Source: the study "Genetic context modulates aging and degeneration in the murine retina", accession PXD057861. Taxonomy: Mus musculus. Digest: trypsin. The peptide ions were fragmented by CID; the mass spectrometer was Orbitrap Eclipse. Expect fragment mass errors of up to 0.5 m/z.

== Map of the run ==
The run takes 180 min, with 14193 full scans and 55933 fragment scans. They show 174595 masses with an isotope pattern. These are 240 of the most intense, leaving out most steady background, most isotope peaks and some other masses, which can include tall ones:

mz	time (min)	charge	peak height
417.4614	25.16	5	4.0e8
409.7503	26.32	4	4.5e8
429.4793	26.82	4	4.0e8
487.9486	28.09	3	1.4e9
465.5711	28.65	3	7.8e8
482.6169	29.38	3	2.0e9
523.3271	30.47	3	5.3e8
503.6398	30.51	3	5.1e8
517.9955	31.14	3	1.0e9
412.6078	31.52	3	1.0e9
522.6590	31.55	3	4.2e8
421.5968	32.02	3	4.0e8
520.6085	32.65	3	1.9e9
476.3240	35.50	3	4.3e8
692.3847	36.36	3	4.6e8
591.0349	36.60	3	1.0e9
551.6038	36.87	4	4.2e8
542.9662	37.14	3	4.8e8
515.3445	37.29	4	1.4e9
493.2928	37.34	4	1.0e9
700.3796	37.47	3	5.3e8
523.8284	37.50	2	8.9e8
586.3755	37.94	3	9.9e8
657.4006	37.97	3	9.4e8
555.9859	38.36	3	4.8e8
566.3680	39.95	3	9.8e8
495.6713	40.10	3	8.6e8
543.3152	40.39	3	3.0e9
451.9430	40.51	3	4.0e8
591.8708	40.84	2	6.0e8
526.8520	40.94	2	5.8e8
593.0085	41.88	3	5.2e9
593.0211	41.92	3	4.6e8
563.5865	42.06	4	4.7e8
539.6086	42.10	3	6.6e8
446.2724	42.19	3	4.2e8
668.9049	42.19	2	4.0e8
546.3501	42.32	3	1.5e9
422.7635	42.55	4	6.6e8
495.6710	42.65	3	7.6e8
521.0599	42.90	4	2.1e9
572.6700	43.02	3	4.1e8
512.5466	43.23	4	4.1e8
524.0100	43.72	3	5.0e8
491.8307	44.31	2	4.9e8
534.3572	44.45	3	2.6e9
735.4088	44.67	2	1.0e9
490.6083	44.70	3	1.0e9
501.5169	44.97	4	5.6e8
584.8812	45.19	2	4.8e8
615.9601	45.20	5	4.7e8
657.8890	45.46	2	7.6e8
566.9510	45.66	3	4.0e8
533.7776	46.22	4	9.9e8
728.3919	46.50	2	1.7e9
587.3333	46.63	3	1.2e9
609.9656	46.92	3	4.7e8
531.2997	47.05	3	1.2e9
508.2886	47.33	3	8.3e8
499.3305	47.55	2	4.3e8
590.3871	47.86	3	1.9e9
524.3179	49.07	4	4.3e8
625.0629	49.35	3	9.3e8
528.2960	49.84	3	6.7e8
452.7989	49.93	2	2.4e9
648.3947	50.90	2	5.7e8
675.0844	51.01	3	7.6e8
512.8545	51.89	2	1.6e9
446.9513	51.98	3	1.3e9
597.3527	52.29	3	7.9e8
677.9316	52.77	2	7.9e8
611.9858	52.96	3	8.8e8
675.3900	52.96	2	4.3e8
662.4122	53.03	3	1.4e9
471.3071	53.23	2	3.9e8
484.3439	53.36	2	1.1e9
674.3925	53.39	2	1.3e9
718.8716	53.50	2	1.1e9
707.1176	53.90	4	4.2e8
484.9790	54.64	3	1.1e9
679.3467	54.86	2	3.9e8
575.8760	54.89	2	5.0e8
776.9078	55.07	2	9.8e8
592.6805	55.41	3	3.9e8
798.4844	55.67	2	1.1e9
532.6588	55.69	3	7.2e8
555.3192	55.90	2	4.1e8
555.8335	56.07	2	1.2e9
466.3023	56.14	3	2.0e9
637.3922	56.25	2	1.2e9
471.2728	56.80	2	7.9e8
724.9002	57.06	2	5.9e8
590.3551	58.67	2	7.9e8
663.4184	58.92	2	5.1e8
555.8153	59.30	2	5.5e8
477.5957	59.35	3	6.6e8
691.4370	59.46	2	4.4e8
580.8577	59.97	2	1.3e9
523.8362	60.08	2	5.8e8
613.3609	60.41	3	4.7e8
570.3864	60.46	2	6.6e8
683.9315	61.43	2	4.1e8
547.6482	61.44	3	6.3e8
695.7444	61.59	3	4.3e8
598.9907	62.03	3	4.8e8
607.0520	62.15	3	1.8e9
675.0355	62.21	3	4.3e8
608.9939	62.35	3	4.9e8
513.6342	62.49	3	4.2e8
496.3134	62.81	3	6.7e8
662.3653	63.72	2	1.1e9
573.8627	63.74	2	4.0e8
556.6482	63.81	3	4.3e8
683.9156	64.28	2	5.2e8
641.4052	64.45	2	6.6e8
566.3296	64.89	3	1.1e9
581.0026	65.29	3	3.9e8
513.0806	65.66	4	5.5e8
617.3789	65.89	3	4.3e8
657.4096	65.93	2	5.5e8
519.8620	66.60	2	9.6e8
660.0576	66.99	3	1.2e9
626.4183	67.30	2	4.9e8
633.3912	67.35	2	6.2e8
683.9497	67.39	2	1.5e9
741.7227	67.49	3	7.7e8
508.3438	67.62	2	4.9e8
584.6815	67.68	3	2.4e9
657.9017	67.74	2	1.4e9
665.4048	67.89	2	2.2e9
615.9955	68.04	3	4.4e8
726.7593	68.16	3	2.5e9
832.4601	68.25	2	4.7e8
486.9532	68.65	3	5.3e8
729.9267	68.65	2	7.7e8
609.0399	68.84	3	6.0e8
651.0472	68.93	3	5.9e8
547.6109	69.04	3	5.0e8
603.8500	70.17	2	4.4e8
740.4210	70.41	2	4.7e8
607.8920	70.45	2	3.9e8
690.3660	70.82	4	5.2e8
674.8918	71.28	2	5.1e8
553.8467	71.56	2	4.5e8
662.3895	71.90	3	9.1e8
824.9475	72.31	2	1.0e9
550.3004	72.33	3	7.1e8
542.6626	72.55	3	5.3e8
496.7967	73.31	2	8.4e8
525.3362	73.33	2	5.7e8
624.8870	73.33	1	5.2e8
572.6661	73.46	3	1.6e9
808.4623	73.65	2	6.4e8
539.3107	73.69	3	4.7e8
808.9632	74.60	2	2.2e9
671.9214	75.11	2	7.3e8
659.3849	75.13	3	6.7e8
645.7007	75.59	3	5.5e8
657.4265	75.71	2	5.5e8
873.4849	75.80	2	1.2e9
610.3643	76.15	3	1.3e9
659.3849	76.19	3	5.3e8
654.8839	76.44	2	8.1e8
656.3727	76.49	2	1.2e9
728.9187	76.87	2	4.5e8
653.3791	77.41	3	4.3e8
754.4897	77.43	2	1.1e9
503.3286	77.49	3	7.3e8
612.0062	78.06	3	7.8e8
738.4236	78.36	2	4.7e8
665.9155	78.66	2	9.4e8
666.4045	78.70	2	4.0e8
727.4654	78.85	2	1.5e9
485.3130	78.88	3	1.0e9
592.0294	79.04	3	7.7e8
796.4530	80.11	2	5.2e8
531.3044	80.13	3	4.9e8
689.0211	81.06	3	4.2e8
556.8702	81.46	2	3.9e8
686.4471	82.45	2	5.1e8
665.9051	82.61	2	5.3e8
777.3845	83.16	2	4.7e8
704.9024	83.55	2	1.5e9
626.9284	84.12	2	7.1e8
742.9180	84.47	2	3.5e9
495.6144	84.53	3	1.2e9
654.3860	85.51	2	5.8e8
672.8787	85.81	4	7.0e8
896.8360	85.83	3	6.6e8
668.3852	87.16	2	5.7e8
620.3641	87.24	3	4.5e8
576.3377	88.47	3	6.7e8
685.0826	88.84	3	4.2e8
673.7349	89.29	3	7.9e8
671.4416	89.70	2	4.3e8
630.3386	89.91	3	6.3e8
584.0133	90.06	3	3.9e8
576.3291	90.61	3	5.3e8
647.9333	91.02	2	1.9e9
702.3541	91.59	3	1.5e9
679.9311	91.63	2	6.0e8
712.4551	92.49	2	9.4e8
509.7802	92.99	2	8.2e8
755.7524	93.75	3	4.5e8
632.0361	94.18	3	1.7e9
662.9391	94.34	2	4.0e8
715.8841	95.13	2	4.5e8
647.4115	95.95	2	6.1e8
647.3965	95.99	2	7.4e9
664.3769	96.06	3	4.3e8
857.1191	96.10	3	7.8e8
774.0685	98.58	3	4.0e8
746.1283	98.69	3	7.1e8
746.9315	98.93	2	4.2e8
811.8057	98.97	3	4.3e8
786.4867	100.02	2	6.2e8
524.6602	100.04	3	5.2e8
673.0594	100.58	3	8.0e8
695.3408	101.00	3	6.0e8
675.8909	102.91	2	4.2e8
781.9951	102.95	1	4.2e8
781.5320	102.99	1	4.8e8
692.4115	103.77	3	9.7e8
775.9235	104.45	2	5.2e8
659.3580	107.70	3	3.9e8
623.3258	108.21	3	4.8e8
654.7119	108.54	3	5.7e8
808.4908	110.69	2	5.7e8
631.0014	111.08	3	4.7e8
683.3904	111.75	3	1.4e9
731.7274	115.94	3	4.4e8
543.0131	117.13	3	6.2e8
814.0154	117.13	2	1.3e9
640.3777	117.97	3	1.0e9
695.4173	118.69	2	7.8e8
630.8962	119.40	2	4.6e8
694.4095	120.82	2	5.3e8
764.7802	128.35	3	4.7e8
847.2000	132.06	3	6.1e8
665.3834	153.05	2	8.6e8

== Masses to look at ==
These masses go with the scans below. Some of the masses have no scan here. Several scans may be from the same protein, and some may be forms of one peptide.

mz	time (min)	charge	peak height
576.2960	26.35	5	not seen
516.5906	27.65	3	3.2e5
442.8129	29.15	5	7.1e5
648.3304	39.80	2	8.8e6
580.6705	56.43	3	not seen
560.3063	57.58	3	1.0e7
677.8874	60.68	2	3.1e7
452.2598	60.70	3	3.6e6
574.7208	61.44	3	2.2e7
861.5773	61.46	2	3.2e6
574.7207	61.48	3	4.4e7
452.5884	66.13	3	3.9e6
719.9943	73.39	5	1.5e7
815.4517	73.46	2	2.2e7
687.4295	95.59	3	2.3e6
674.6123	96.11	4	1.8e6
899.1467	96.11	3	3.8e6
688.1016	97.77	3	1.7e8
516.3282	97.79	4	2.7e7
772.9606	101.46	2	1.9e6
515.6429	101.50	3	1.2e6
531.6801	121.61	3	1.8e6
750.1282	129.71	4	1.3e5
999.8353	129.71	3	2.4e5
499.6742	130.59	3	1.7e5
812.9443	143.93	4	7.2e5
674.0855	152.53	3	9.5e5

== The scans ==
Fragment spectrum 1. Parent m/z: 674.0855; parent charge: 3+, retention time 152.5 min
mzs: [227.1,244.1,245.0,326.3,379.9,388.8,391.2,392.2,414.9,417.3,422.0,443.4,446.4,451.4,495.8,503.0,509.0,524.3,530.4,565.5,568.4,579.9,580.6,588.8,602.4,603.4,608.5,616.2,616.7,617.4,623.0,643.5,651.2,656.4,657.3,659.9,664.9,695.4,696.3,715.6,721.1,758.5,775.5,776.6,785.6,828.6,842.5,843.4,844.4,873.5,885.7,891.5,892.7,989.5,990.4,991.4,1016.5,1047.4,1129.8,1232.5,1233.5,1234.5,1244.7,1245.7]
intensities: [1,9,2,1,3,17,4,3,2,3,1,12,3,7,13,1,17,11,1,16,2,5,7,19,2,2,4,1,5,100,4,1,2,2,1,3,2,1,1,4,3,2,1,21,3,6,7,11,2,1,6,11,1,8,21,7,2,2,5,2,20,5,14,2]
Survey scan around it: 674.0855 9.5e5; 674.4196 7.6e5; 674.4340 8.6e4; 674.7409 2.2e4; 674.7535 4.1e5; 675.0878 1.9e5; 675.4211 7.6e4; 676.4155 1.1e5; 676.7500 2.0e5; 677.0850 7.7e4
What each peak is: y_1 451.4; y_4 776.6; y_4++ 388.8; y_5 891.5; y_5++ 446.4; b_4 715.6; b_5 828.6; b_6 885.7; b_6++ 443.4; b_7 1016.5; b_7++ 509.0; b_8 1129.8; b_8++ 565.5; b_9 1244.7; b_9++ 623.0; b_11++ 721.1; b_12++ 785.6; y_4-H2O 758.5; b_9 iso1 1245.7
Peptide candidates:
1. (tmtpro)-LAILLGMLDPVEK(tmtpro): near certain

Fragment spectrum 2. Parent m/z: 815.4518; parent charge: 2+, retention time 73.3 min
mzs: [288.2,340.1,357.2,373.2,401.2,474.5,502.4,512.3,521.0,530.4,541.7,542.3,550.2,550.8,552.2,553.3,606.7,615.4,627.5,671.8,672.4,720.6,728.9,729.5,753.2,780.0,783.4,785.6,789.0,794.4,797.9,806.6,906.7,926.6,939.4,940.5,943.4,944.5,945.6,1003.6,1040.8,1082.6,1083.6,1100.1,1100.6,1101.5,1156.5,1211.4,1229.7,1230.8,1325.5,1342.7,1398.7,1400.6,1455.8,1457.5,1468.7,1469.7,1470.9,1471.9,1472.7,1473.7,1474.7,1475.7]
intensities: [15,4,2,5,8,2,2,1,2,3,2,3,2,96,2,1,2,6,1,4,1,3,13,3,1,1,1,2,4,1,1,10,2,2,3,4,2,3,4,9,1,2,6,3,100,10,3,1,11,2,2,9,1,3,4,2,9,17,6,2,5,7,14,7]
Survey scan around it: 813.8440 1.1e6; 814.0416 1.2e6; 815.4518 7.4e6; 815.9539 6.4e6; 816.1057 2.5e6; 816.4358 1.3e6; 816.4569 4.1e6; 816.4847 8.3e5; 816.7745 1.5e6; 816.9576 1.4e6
What each peak is: y_6 1003.6; y_7 1100.6; y_7++ 550.8; y_8 1229.7; y_8++ 615.4; y_9 1342.7; y_10++ 728.9; b_3 401.2; b_4 530.4; b_7 1156.5; b_10 1455.8; y_7-H2O 1082.6; y_7-NH3 1083.6; a_3 373.2; y_2 or b_2 288.2; parent-H2O++ 806.6; y_7 iso1 1101.5; y_8 iso1 1230.8
Peptide candidates:
1. (ac)-MNLEPPK(tmtpro)GEIR: near certain

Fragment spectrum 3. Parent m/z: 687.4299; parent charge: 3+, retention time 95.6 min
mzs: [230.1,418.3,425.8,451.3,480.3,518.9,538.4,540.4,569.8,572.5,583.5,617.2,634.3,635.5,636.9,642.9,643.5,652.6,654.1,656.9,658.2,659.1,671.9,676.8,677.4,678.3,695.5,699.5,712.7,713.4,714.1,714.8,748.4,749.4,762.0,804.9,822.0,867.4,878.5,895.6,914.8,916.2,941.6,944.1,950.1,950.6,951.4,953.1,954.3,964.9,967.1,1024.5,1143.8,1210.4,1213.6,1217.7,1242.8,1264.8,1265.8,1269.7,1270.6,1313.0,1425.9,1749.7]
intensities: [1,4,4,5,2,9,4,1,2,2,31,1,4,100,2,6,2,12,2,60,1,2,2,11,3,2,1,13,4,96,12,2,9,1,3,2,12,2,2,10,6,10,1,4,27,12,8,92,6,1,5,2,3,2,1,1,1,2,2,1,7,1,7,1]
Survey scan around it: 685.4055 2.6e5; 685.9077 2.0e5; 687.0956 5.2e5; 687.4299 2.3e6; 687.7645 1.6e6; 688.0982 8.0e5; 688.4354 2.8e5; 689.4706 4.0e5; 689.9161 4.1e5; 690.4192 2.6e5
What each peak is: y_1 451.3; y_2 538.4; y_3 635.5; y_4 748.4; y_5 895.6; y_6 1024.5; y_8++ 822.0; b_1 418.3; b_2++ 425.8; b_3++ 518.9; b_4++ 583.5; b_5++ 656.9; b_6 1425.9; b_6++ 713.4; b_7++ 762.0; y_5-NH3 878.5; y_4 iso1 749.4
Peptide candidates:
1. (tmtpro)-IK(tmtpro)WEFIPSK(tmtpro): near certain

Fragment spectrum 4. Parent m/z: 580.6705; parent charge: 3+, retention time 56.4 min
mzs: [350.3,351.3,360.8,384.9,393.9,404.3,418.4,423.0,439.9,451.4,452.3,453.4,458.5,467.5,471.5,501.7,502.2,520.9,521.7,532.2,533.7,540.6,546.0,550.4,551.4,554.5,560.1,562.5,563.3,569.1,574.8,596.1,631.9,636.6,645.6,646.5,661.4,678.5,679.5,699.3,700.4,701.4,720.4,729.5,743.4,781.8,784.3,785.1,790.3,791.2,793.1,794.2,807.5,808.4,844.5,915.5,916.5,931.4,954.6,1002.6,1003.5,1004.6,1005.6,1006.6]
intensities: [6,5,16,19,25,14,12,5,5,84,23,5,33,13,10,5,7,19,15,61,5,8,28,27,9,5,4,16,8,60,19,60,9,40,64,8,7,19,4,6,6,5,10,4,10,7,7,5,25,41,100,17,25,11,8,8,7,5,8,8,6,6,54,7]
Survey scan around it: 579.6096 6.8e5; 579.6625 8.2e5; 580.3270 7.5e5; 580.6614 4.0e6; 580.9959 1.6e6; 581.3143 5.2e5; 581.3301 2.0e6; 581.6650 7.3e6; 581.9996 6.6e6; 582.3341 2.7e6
What each peak is: y_1 451.4; y_2 550.4; y_3 678.5; y_4 807.5; y_4++ 404.3; y_5 954.6; b_3 562.5; b_4++ 350.3; b_5++ 393.9; b_6++ 467.5; b_7++ 532.2; b_8++ 596.1; b_9++ 645.6; y_3-NH3 661.4; b_5-H2O++ 384.9; b_6-H2O++ 458.5; parent-H2O+++ 574.8; y_1 iso1 452.3; y_2 iso1 551.4; b_3 iso1 563.3; y_3 iso1 679.5; y_4 iso1 808.4
Peptide candidates:
1. (tmtpro)-SGLHSFEQVK(tmtpro): near certain

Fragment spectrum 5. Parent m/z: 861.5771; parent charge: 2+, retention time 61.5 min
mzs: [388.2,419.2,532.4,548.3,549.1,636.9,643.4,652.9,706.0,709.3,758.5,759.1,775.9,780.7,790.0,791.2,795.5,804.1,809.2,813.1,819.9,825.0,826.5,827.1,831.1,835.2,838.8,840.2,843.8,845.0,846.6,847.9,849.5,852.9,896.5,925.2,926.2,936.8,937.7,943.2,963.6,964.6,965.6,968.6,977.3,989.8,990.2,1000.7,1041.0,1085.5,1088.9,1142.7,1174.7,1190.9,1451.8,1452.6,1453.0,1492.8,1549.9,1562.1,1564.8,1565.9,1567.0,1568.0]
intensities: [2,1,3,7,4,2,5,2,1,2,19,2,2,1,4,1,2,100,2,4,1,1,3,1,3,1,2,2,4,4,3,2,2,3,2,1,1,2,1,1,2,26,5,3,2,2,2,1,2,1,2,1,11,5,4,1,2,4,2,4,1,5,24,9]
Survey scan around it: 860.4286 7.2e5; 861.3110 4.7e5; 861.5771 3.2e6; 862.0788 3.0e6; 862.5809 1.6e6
What each peak is: y_2 548.3; y_4 758.5; y_5 1190.9; b_3 532.4; b_4 964.6; b_6 1174.7; y_3-H2O 643.4; b_4 iso1 965.6
Peptide candidates:
1. (tmtpro)-GGIK(tmtpro)PIPK(tmtpro): very likely

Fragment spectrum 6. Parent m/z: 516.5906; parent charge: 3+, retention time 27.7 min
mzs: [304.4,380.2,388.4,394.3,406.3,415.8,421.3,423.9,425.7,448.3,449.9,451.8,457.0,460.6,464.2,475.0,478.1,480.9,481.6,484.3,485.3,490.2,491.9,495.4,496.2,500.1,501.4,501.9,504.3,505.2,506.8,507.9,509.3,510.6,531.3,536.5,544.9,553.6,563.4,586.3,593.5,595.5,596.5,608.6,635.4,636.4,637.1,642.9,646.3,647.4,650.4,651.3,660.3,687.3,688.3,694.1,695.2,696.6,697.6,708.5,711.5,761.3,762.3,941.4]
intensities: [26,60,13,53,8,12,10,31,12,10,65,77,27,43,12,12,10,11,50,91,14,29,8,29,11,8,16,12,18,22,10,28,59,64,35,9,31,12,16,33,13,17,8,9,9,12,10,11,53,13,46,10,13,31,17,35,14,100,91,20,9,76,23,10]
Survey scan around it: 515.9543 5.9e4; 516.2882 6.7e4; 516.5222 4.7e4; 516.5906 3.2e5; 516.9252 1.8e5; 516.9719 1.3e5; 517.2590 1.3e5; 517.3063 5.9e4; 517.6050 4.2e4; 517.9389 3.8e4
What each peak is: y_5 531.3; y_6 646.3; y_7 761.3; y_8++ 449.9; y_10++ 506.8; b_4 650.4; b_5++ 394.3; b_6++ 451.8; b_7++ 509.3; b_8++ 544.9; b_9++ 595.5; b_11++ 687.3; parent-H2O+++ 510.6; y_6 iso1 647.4; b_4 iso1 651.3; y_7 iso1 762.3
Peptide candidates:
1. (tmtpro)-C(cam)AGGHDDATLAR: near certain

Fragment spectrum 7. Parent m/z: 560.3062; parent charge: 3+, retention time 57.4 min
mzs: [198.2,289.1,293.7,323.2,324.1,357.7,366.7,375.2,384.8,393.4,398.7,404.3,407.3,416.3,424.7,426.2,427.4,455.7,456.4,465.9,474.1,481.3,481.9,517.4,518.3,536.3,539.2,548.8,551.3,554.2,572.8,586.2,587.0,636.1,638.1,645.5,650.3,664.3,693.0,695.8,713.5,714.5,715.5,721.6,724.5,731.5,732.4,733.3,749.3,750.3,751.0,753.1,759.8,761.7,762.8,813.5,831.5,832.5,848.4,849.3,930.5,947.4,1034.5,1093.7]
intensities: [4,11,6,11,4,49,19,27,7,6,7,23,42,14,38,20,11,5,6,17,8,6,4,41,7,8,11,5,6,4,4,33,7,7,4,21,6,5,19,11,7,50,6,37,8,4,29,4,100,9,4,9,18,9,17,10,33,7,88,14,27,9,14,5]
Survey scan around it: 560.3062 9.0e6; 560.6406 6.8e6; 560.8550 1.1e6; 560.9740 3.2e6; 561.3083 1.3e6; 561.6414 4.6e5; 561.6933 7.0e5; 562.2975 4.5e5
What each peak is: y_3 289.1; y_4 426.2; y_5 586.2; y_5++ 293.7; y_6 749.3; y_6++ 375.2; y_7 848.4; y_7++ 424.7; y_8 947.4; y_8++ 474.1; y_9 1034.5; b_1 404.3; b_2 517.4; b_3 645.5; b_3++ 323.2; b_4 732.4; b_5 831.5; b_6 930.5; b_6++ 465.9; b_7 1093.7; b_9++ 695.8; b_10++ 724.5; b_11++ 753.1; y_10-H2O++ 572.8; b_4-H2O 714.5; b_5-H2O 813.5; b_4++ or y_6-NH3++ 366.7; b_5++ or y_7-NH3++ 416.3; b_2 iso1 518.3; b_4-H2O iso1 715.5; b_4 iso1 733.3; y_6 iso1 750.3; b_5 iso1 832.5; y_7 iso1 849.3
Peptide candidates:
1. (tmtpro)-VIQSVVYC(cam)HGGR: near certain

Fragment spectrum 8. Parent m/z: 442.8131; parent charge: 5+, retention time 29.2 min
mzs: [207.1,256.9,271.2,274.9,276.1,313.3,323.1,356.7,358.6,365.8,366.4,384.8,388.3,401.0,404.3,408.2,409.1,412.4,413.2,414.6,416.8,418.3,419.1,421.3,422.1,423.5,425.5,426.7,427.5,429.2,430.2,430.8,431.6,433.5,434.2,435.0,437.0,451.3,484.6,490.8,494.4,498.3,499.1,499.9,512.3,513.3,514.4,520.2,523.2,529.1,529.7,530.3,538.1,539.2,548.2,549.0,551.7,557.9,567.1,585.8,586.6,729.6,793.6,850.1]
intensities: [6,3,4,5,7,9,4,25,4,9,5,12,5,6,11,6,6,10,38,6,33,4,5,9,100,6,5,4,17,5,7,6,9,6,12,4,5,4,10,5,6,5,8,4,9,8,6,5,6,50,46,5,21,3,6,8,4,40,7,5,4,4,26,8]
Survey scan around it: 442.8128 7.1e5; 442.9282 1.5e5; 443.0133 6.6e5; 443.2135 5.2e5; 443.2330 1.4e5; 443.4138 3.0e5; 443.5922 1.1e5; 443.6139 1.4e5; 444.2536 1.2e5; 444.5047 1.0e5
What each peak is: y_2 276.1; y_3 413.2; y_4 512.3; y_5++ 313.3; b_1 404.3; b_11++ 793.6; b_12++ 850.1; b_4++ or b_9-H2O+++ 431.6; y_9++ or b_11+++ 529.7
Peptide candidates:
1. (tmtpro)-VHC(cam)C(cam)PHGASC(cam)DLVHTR: near certain

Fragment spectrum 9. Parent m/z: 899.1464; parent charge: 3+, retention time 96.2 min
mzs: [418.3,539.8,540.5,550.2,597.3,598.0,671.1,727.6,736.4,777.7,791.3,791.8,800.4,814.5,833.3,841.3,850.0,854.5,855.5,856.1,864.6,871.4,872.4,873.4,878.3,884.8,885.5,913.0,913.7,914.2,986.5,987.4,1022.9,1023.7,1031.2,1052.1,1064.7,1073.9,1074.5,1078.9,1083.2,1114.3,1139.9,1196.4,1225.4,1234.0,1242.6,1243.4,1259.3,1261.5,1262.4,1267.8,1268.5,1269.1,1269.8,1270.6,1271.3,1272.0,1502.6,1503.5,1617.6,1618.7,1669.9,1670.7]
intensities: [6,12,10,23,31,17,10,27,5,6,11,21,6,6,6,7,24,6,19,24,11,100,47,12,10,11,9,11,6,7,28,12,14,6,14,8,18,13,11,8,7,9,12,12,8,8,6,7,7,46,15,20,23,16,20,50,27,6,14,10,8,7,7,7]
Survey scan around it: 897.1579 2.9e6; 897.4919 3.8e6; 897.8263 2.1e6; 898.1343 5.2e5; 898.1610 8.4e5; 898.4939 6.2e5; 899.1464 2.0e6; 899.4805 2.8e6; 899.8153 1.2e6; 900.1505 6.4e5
What each peak is: y_4 550.2; y_6 814.5; y_7 871.4; y_8 986.5; y_9 1114.3; y_10 1242.6; y_12 1502.6; y_13 1617.6; y_15++ 1083.2; y_16++ 1139.9; b_1 418.3; b_4 1078.9; b_4++ 539.8; b_5++ 597.3; b_6++ 671.1; b_7++ 727.6; b_8++ 791.8; b_9++ 855.5; b_10++ 913.0; b_12++ 1022.9; b_16++ 1261.5; y_10-NH3 1225.4; y_13-H2O++ 800.4; b_13-H2O++ 1064.7; b_13++ or y_15-H2O++ 1073.9; y_7 iso1 872.4; y_8 iso1 987.4; y_12 iso1 1503.5; y_13 iso1 1618.7
Peptide candidates:
1. (tmtpro)-LIK(tmtpro)DDFLQQN(deam)GYTPYDR: near certain

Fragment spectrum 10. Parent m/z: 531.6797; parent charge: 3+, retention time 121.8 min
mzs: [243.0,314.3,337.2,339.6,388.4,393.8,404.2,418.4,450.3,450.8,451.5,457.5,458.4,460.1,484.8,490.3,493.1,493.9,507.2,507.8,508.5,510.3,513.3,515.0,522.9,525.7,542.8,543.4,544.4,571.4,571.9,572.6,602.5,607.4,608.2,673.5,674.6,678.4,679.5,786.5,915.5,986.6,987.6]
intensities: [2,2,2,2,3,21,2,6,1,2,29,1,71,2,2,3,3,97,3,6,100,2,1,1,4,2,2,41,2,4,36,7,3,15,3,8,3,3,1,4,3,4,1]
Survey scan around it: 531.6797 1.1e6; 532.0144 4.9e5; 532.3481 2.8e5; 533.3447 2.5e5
What each peak is: y_1 451.5; y_2 508.5; y_3 607.4; y_4 678.4; b_1 418.4; b_3 602.5; b_4 673.5; b_5 786.5; b_5++ 393.8; b_6 915.5; b_6++ 458.4; b_7 986.6; b_7++ 493.9; b_8++ 543.4; b_9++ 571.9; y_2-H2O 490.3; y_8-H2O++ 522.9; y_3 iso1 608.2; b_4 iso1 674.6; y_4 iso1 679.5; b_7 iso1 987.6
Peptide candidates:
1. (tmtpro)-ILAALEAVGK(tmtpro): near certain

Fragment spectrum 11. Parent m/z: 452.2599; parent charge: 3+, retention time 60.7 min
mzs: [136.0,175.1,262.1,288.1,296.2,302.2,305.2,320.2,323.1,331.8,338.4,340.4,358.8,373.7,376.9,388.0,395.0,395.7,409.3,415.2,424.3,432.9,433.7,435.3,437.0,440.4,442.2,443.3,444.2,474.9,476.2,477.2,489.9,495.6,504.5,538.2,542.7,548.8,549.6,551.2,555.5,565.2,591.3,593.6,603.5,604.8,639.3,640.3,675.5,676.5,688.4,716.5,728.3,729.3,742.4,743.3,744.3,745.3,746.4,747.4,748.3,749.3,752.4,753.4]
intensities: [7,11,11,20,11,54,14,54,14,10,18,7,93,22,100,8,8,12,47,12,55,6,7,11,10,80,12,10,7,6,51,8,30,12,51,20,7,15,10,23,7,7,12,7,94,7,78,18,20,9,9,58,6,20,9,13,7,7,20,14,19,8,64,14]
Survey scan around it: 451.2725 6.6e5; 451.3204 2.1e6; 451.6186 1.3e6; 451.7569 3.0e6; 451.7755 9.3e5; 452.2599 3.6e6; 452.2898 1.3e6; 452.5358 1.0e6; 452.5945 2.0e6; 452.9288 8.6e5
What each peak is: y_1 175.1; y_2 262.1; y_5 639.3; y_5++ 320.2; y_6 752.4; y_6++ 376.9; b_2 504.5; b_3 603.5; b_4 716.5; b_4++ 358.8; b_5++ 440.4; b_6++ 489.9; y_4 or a_2 476.2; imm. Y 136.0; y_5 iso1 640.3; y_6 iso1 753.4
Peptide candidates:
1. (tmtpro)-QAVLYVDSR: near certain

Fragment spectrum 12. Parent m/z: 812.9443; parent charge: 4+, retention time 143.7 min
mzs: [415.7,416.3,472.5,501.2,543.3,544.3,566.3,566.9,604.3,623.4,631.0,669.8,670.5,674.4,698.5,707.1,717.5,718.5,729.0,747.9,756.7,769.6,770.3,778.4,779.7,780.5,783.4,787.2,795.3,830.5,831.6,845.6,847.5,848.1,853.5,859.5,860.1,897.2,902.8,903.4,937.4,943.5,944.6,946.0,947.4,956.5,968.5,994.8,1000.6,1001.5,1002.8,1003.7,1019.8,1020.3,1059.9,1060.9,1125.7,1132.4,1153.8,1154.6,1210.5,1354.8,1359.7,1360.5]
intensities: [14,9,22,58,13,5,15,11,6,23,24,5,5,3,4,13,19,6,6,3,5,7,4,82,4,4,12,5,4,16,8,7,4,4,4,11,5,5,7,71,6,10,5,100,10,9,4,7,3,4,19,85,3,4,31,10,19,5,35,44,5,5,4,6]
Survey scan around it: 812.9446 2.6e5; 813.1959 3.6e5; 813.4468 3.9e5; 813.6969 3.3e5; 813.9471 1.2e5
What each peak is: y_5 543.3; y_6 674.4; y_10 1132.4; y_10++ 566.9; y_12++ 847.5; y_13++ 897.2; y_14++ 946.0; y_14+++ 631.0; y_15++ 1002.8; y_16++ 1059.9; y_16+++ 707.1; y_18++ 1153.8; b_3 604.3; b_4 717.5; b_5 830.5; b_6 943.5; b_6++ 472.5; b_7++ 501.2; b_10 1359.7; b_12++ 778.4; y_5 iso1 544.3; b_4 iso1 718.5; b_5 iso1 831.6; b_6 iso1 944.6
Peptide candidates:
1. (tmtpro)-DLAILLGMLDPVEK(tmtpro)DDNNMPVTAR: near certain

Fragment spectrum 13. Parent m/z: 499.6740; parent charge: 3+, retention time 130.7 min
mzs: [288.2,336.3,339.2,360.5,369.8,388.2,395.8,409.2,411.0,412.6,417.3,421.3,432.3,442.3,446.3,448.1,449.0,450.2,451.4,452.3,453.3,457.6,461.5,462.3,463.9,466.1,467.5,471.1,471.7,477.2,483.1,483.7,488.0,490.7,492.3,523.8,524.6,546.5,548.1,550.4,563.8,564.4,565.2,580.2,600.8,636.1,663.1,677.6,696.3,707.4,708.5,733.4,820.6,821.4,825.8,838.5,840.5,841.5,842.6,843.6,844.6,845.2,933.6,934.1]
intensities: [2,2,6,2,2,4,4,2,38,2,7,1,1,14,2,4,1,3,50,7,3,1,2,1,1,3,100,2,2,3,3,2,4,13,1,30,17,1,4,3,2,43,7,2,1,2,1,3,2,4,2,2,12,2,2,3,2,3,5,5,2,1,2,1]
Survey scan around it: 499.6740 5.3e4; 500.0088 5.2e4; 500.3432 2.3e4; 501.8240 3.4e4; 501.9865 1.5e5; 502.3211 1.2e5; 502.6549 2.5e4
What each peak is: y_1 451.4; y_2 564.4; y_3 677.6; y_4++ 395.8; b_4 707.4; b_5 820.6; b_5++ 411.0; b_6 933.6; b_6++ 467.5; b_7++ 523.8; y_1 iso1 452.3; b_4 iso1 708.5; b_5 iso1 821.4
Peptide candidates:
1. (tmtpro)-LFAALLIK(tmtpro): near certain

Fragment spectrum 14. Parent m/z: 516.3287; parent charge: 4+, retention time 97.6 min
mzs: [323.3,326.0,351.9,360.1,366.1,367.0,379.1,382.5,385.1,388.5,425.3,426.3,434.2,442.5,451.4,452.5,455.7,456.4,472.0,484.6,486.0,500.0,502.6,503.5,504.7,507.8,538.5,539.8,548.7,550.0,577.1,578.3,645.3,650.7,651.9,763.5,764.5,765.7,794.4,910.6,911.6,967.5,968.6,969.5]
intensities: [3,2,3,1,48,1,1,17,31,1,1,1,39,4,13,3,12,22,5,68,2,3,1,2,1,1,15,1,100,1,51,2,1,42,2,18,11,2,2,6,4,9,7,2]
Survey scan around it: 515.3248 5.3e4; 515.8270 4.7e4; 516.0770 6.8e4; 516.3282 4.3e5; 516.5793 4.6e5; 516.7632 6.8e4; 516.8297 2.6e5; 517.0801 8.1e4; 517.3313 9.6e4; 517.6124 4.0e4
What each peak is: y_1 451.4; y_2++ 442.5; y_3++ 500.0; y_4++ 548.7; y_5++ 577.1; y_5+++ 385.1; y_6++ 650.7; y_6+++ 434.2; y_7+++ 472.0; b_4 763.5; b_4++ 382.5; b_5 910.6; b_5++ 455.7; b_6 967.5; b_6++ 484.6; y_1 iso1 452.5; b_4 iso1 764.5; b_5 iso1 911.6; b_6 iso1 968.6
Peptide candidates:
1. (tmtpro)-VVFIFGPDK(tmtpro)K(tmtpro): near certain

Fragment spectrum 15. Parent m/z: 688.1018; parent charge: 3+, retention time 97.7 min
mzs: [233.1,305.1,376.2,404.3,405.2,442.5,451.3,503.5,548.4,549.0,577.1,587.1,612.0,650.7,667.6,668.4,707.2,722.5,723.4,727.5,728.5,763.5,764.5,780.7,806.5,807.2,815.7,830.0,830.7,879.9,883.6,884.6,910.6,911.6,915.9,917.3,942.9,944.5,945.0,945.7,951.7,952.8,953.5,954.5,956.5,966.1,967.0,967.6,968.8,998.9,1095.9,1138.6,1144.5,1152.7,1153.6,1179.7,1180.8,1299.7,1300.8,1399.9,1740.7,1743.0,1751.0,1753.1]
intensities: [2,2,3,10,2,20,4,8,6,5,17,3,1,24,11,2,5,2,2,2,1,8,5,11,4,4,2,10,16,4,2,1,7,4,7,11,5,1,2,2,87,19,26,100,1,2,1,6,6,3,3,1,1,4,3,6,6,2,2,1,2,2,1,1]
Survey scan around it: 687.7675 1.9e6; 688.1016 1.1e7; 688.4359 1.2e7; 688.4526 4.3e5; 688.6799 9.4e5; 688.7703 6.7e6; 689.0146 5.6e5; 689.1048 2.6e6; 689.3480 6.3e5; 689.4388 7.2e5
The same neutral mass as scan 14, at another charge and at about the same time. The peaks in common include that scan's b_4, b_5, b_6, y_1, y_2++, y_4++, y_5++ and y_6++.
What each peak is: y_1 451.3; y_2 883.6; y_2++ 442.5; y_3 998.9; y_4 1095.9; y_4++ 548.4; y_5 1152.7; y_5++ 577.1; y_6 1299.7; y_6++ 650.7; y_7++ 707.2; y_8++ 780.7; y_9++ 830.0; b_1 404.3; b_2 503.5; b_4 763.5; b_5 910.6; b_6 967.6; b_8 1179.7; b_9++ 806.5; a_1 376.2; b_1 iso1 405.2; b_4 iso1 764.5; y_2 iso1 884.6; b_5 iso1 911.6; y_5 iso1 1153.6; y_6 iso1 1300.8
Peptide candidates:
1. (tmtpro)-VVFIFGPDK(tmtpro)K(tmtpro): near certain

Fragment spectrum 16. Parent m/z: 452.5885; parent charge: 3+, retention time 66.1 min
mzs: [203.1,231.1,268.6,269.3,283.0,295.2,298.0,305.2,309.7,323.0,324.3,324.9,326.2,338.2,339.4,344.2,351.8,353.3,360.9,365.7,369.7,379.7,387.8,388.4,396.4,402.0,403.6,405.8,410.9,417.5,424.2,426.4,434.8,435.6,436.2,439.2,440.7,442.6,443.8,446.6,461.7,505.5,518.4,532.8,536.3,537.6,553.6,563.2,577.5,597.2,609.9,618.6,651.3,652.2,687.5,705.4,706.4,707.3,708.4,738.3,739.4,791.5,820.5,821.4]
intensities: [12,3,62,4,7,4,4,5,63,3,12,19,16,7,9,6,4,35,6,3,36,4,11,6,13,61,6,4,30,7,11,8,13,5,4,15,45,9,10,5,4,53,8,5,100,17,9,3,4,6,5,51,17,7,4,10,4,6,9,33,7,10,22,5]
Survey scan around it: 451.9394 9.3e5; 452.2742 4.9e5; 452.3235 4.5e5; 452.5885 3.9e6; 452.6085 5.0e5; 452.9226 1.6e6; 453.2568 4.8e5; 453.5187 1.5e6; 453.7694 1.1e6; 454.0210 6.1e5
What each peak is: y_2 338.2; y_3 439.2; y_4 536.3; y_4++ 268.6; y_5 651.3; y_6 738.3; y_6++ 369.7; y_7++ 426.4; b_2 505.5; b_3 618.6; b_4 705.4; b_4++ 353.3; b_5 820.5; b_5++ 410.9; b_5-H2O++ 402.0; y_5 iso1 652.2; b_4 iso1 706.4; y_6 iso1 739.4; b_5 iso1 821.4
Peptide candidates:
1. (tmtpro)-SLLSDPTYR: near certain

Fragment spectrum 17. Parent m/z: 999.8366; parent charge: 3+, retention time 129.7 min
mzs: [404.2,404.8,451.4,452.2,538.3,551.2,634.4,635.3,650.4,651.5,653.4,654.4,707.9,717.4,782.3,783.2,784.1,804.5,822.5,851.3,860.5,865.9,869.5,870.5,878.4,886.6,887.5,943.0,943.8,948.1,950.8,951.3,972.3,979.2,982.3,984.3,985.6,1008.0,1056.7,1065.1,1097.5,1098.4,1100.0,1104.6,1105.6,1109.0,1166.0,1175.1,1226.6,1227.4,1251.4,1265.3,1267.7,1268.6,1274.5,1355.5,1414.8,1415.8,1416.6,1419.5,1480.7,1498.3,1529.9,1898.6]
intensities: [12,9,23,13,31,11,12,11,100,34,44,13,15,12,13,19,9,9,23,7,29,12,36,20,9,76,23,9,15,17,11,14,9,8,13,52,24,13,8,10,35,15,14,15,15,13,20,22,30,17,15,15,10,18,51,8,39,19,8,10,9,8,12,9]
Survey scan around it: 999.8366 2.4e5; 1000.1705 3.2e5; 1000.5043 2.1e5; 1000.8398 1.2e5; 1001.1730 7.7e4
What each peak is: y_1 451.4; y_2 538.3; y_3 653.4; y_4 782.3; y_5 869.5; y_6 984.3; y_7 1097.5; y_8 1226.6; y_12++ 865.9; b_1 404.2; b_3 650.4; b_5 860.5; b_7 1104.6; b_8 1267.7; b_9 1414.8; b_9++ 707.9; b_12++ 886.6; b_13++ 951.3; b_14++ 1008.0; b_15++ 1065.1; b_16++ 1109.0; b_19++ 1274.5; y_5-H2O 851.3; b_19-H2O++ 1265.3; b_3 iso1 651.5; y_3 iso1 654.4; y_5 iso1 870.5; y_7 iso1 1098.4; y_8 iso1 1227.4; b_9 iso1 1415.8
Peptide candidates:
1. (tmtpro)-VFVPIEDYFNNEELDSEDSK(tmtpro): near certain

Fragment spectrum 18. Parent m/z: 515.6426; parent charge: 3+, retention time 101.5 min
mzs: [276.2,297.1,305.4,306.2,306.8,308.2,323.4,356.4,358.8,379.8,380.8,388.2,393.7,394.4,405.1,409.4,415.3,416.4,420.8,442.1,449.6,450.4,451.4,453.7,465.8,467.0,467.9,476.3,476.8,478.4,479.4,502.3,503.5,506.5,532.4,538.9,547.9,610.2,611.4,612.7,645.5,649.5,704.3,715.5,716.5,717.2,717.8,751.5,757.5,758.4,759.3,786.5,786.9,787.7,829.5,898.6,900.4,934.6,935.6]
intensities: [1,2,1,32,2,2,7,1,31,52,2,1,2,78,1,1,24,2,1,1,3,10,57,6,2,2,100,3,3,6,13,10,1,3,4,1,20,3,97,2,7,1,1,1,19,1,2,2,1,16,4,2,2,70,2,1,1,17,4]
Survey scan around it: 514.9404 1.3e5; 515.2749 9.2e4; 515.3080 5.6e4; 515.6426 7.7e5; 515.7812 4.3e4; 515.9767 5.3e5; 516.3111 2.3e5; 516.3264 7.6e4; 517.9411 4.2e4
What each peak is: y_1 451.4; y_2 611.4; y_2++ 306.2; y_3 758.4; y_3++ 379.8; y_4 829.5; y_4++ 415.3; b_2 532.4; b_3 645.5; b_4 716.5; b_4++ 358.8; b_5 787.7; b_5++ 394.4; b_6 934.6; b_6++ 467.9; b_7++ 547.9; y_3 iso1 759.3; b_6 iso1 935.6
Peptide candidates:
1. (tmtpro)-NLLAAFC(cam)K(tmtpro): near certain

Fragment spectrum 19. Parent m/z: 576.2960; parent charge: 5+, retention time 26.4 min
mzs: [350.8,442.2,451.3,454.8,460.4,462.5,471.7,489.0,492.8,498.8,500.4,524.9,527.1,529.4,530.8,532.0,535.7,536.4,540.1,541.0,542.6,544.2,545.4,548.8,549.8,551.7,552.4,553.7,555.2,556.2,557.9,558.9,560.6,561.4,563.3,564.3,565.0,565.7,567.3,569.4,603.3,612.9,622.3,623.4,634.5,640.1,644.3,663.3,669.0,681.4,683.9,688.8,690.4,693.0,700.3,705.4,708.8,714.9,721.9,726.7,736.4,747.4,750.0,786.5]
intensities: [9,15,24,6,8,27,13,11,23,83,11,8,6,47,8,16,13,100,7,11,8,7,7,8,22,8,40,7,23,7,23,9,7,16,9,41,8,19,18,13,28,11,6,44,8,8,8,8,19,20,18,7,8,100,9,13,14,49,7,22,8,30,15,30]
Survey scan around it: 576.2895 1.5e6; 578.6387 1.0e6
What each peak is: y_1 451.3; y_2 552.4; y_3 623.4; y_4 736.4; y_11++ 693.0; y_12++ 750.0; b_1 442.2; b_3 700.3; b_3++ 350.8; b_9++ 690.4; b_10++ 747.4; b_10+++ 498.8; b_17+++ 714.9
Peptide candidates:
1. (tmtpro)-HEENQQATHNPEGNGGHLATK(tmtpro): near certain

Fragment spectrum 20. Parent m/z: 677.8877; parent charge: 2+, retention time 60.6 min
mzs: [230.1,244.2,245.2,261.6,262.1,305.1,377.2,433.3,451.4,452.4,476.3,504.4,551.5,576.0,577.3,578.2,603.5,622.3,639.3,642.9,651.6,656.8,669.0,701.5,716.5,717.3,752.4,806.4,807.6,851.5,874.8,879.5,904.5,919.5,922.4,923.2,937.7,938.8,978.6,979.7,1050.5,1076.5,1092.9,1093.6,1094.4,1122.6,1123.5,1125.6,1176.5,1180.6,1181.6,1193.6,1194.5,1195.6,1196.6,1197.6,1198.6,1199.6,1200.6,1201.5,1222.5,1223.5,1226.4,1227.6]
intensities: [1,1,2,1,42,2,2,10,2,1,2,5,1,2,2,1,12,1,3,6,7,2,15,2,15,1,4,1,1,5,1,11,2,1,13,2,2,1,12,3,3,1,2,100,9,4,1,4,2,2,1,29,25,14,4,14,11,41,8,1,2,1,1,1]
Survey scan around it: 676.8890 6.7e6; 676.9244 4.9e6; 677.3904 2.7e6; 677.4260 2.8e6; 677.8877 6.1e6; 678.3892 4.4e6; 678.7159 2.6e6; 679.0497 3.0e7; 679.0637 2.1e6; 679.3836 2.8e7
Same neutral mass as scan 11, in a different charge state and at about the same time. Shared peaks include scan 11's b_2, b_3, b_4, y_2, y_5 and y_6.
What each peak is: y_2 262.1; y_3 377.2; y_5 639.3; y_6 752.4; y_8 922.4; b_1 433.3; b_2 504.4; b_3 603.5; b_4 716.5; b_5 879.5; b_6 978.6; b_7 1093.6; b_8 1180.6; y_2-NH3 245.2; parent-H2O++ 669.0; b_4 iso1 717.3; b_6 iso1 979.7; b_7 iso1 1094.4; b_8 iso1 1181.6
Peptide candidates:
1. (tmtpro)-QAVLYVDSR: near certain

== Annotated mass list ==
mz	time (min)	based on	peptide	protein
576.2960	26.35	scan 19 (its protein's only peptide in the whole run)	(tmtpro)-HEENQQATHNPEGNGGHLATK(tmtpro)	Bod1l (rests on one peptide)
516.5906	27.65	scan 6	(tmtpro)-C(cam)AGGHDDATLAR	Lig3
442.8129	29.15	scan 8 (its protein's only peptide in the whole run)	(tmtpro)-VHC(cam)C(cam)PHGASC(cam)DLVHTR	Grn (rests on one peptide)
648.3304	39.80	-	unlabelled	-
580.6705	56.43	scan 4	(tmtpro)-SGLHSFEQVK(tmtpro)	Acsl6
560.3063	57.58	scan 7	(tmtpro)-VIQSVVYC(cam)HGGR	Acsl6
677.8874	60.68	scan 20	(tmtpro)-QAVLYVDSR	Crym
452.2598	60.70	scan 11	(tmtpro)-QAVLYVDSR	Crym
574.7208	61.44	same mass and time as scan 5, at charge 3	(tmtpro)-GGIK(tmtpro)PIPK(tmtpro)	Lig3
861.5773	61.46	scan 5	(tmtpro)-GGIK(tmtpro)PIPK(tmtpro)	Lig3
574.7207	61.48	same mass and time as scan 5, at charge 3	(tmtpro)-GGIK(tmtpro)PIPK(tmtpro)	Lig3
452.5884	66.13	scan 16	(tmtpro)-SLLSDPTYR	Stip1
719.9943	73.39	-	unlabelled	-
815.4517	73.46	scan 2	(ac)-MNLEPPK(tmtpro)GEIR	Pde6g
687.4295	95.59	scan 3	(tmtpro)-IK(tmtpro)WEFIPSK(tmtpro)	Atp6v1a
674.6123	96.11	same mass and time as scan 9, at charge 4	(tmtpro)-LIK(tmtpro)DDFLQQN(deam)GYTPYDR	Atp6v1a
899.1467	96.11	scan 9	(tmtpro)-LIK(tmtpro)DDFLQQN(deam)GYTPYDR	Atp6v1a
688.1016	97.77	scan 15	(tmtpro)-VVFIFGPDK(tmtpro)K(tmtpro)	Prdx6
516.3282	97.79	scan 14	(tmtpro)-VVFIFGPDK(tmtpro)K(tmtpro)	Prdx6
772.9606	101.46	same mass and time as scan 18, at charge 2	(tmtpro)-NLLAAFC(cam)K(tmtpro)	Stag2
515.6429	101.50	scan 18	(tmtpro)-NLLAAFC(cam)K(tmtpro)	Stag2
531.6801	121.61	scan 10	(tmtpro)-ILAALEAVGK(tmtpro)	Plcb4
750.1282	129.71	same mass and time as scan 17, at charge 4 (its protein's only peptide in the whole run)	(tmtpro)-VFVPIEDYFNNEELDSEDSK(tmtpro)	Orc3 (rests on one peptide)
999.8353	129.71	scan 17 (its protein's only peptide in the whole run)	(tmtpro)-VFVPIEDYFNNEELDSEDSK(tmtpro)	Orc3 (rests on one peptide)
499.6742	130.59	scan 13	(tmtpro)-LFAALLIK(tmtpro)	Arfgef1
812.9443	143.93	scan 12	(tmtpro)-DLAILLGMLDPVEK(tmtpro)DDNNMPVTAR	Prdx6
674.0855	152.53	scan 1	(tmtpro)-LAILLGMLDPVEK(tmtpro)	Prdx6

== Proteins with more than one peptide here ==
- Scans 1, 12, 14 and 15: 3 peptides of Peroxiredoxin-6 (Prdx6, O08709). These scans cover residues 109-142 of its 224 residues.
- Scans 3 and 9: 2 peptides of V-type proton ATPase catalytic subunit A (Atp6v1a, P50516). These scans cover residues 131-139 and 514-530 of its 617 residues.
- Scans 4 and 7: 2 peptides of Long-chain-fatty-acid--CoA ligase 6 (Acsl6, Q91WC3). These scans cover residues 329-340 and 645-654 of its 697 residues.
- Scans 5 and 6: 2 peptides of DNA ligase 3 (Lig3, P97386). These scans cover residues 734-745 and 897-904 of its 1015 residues.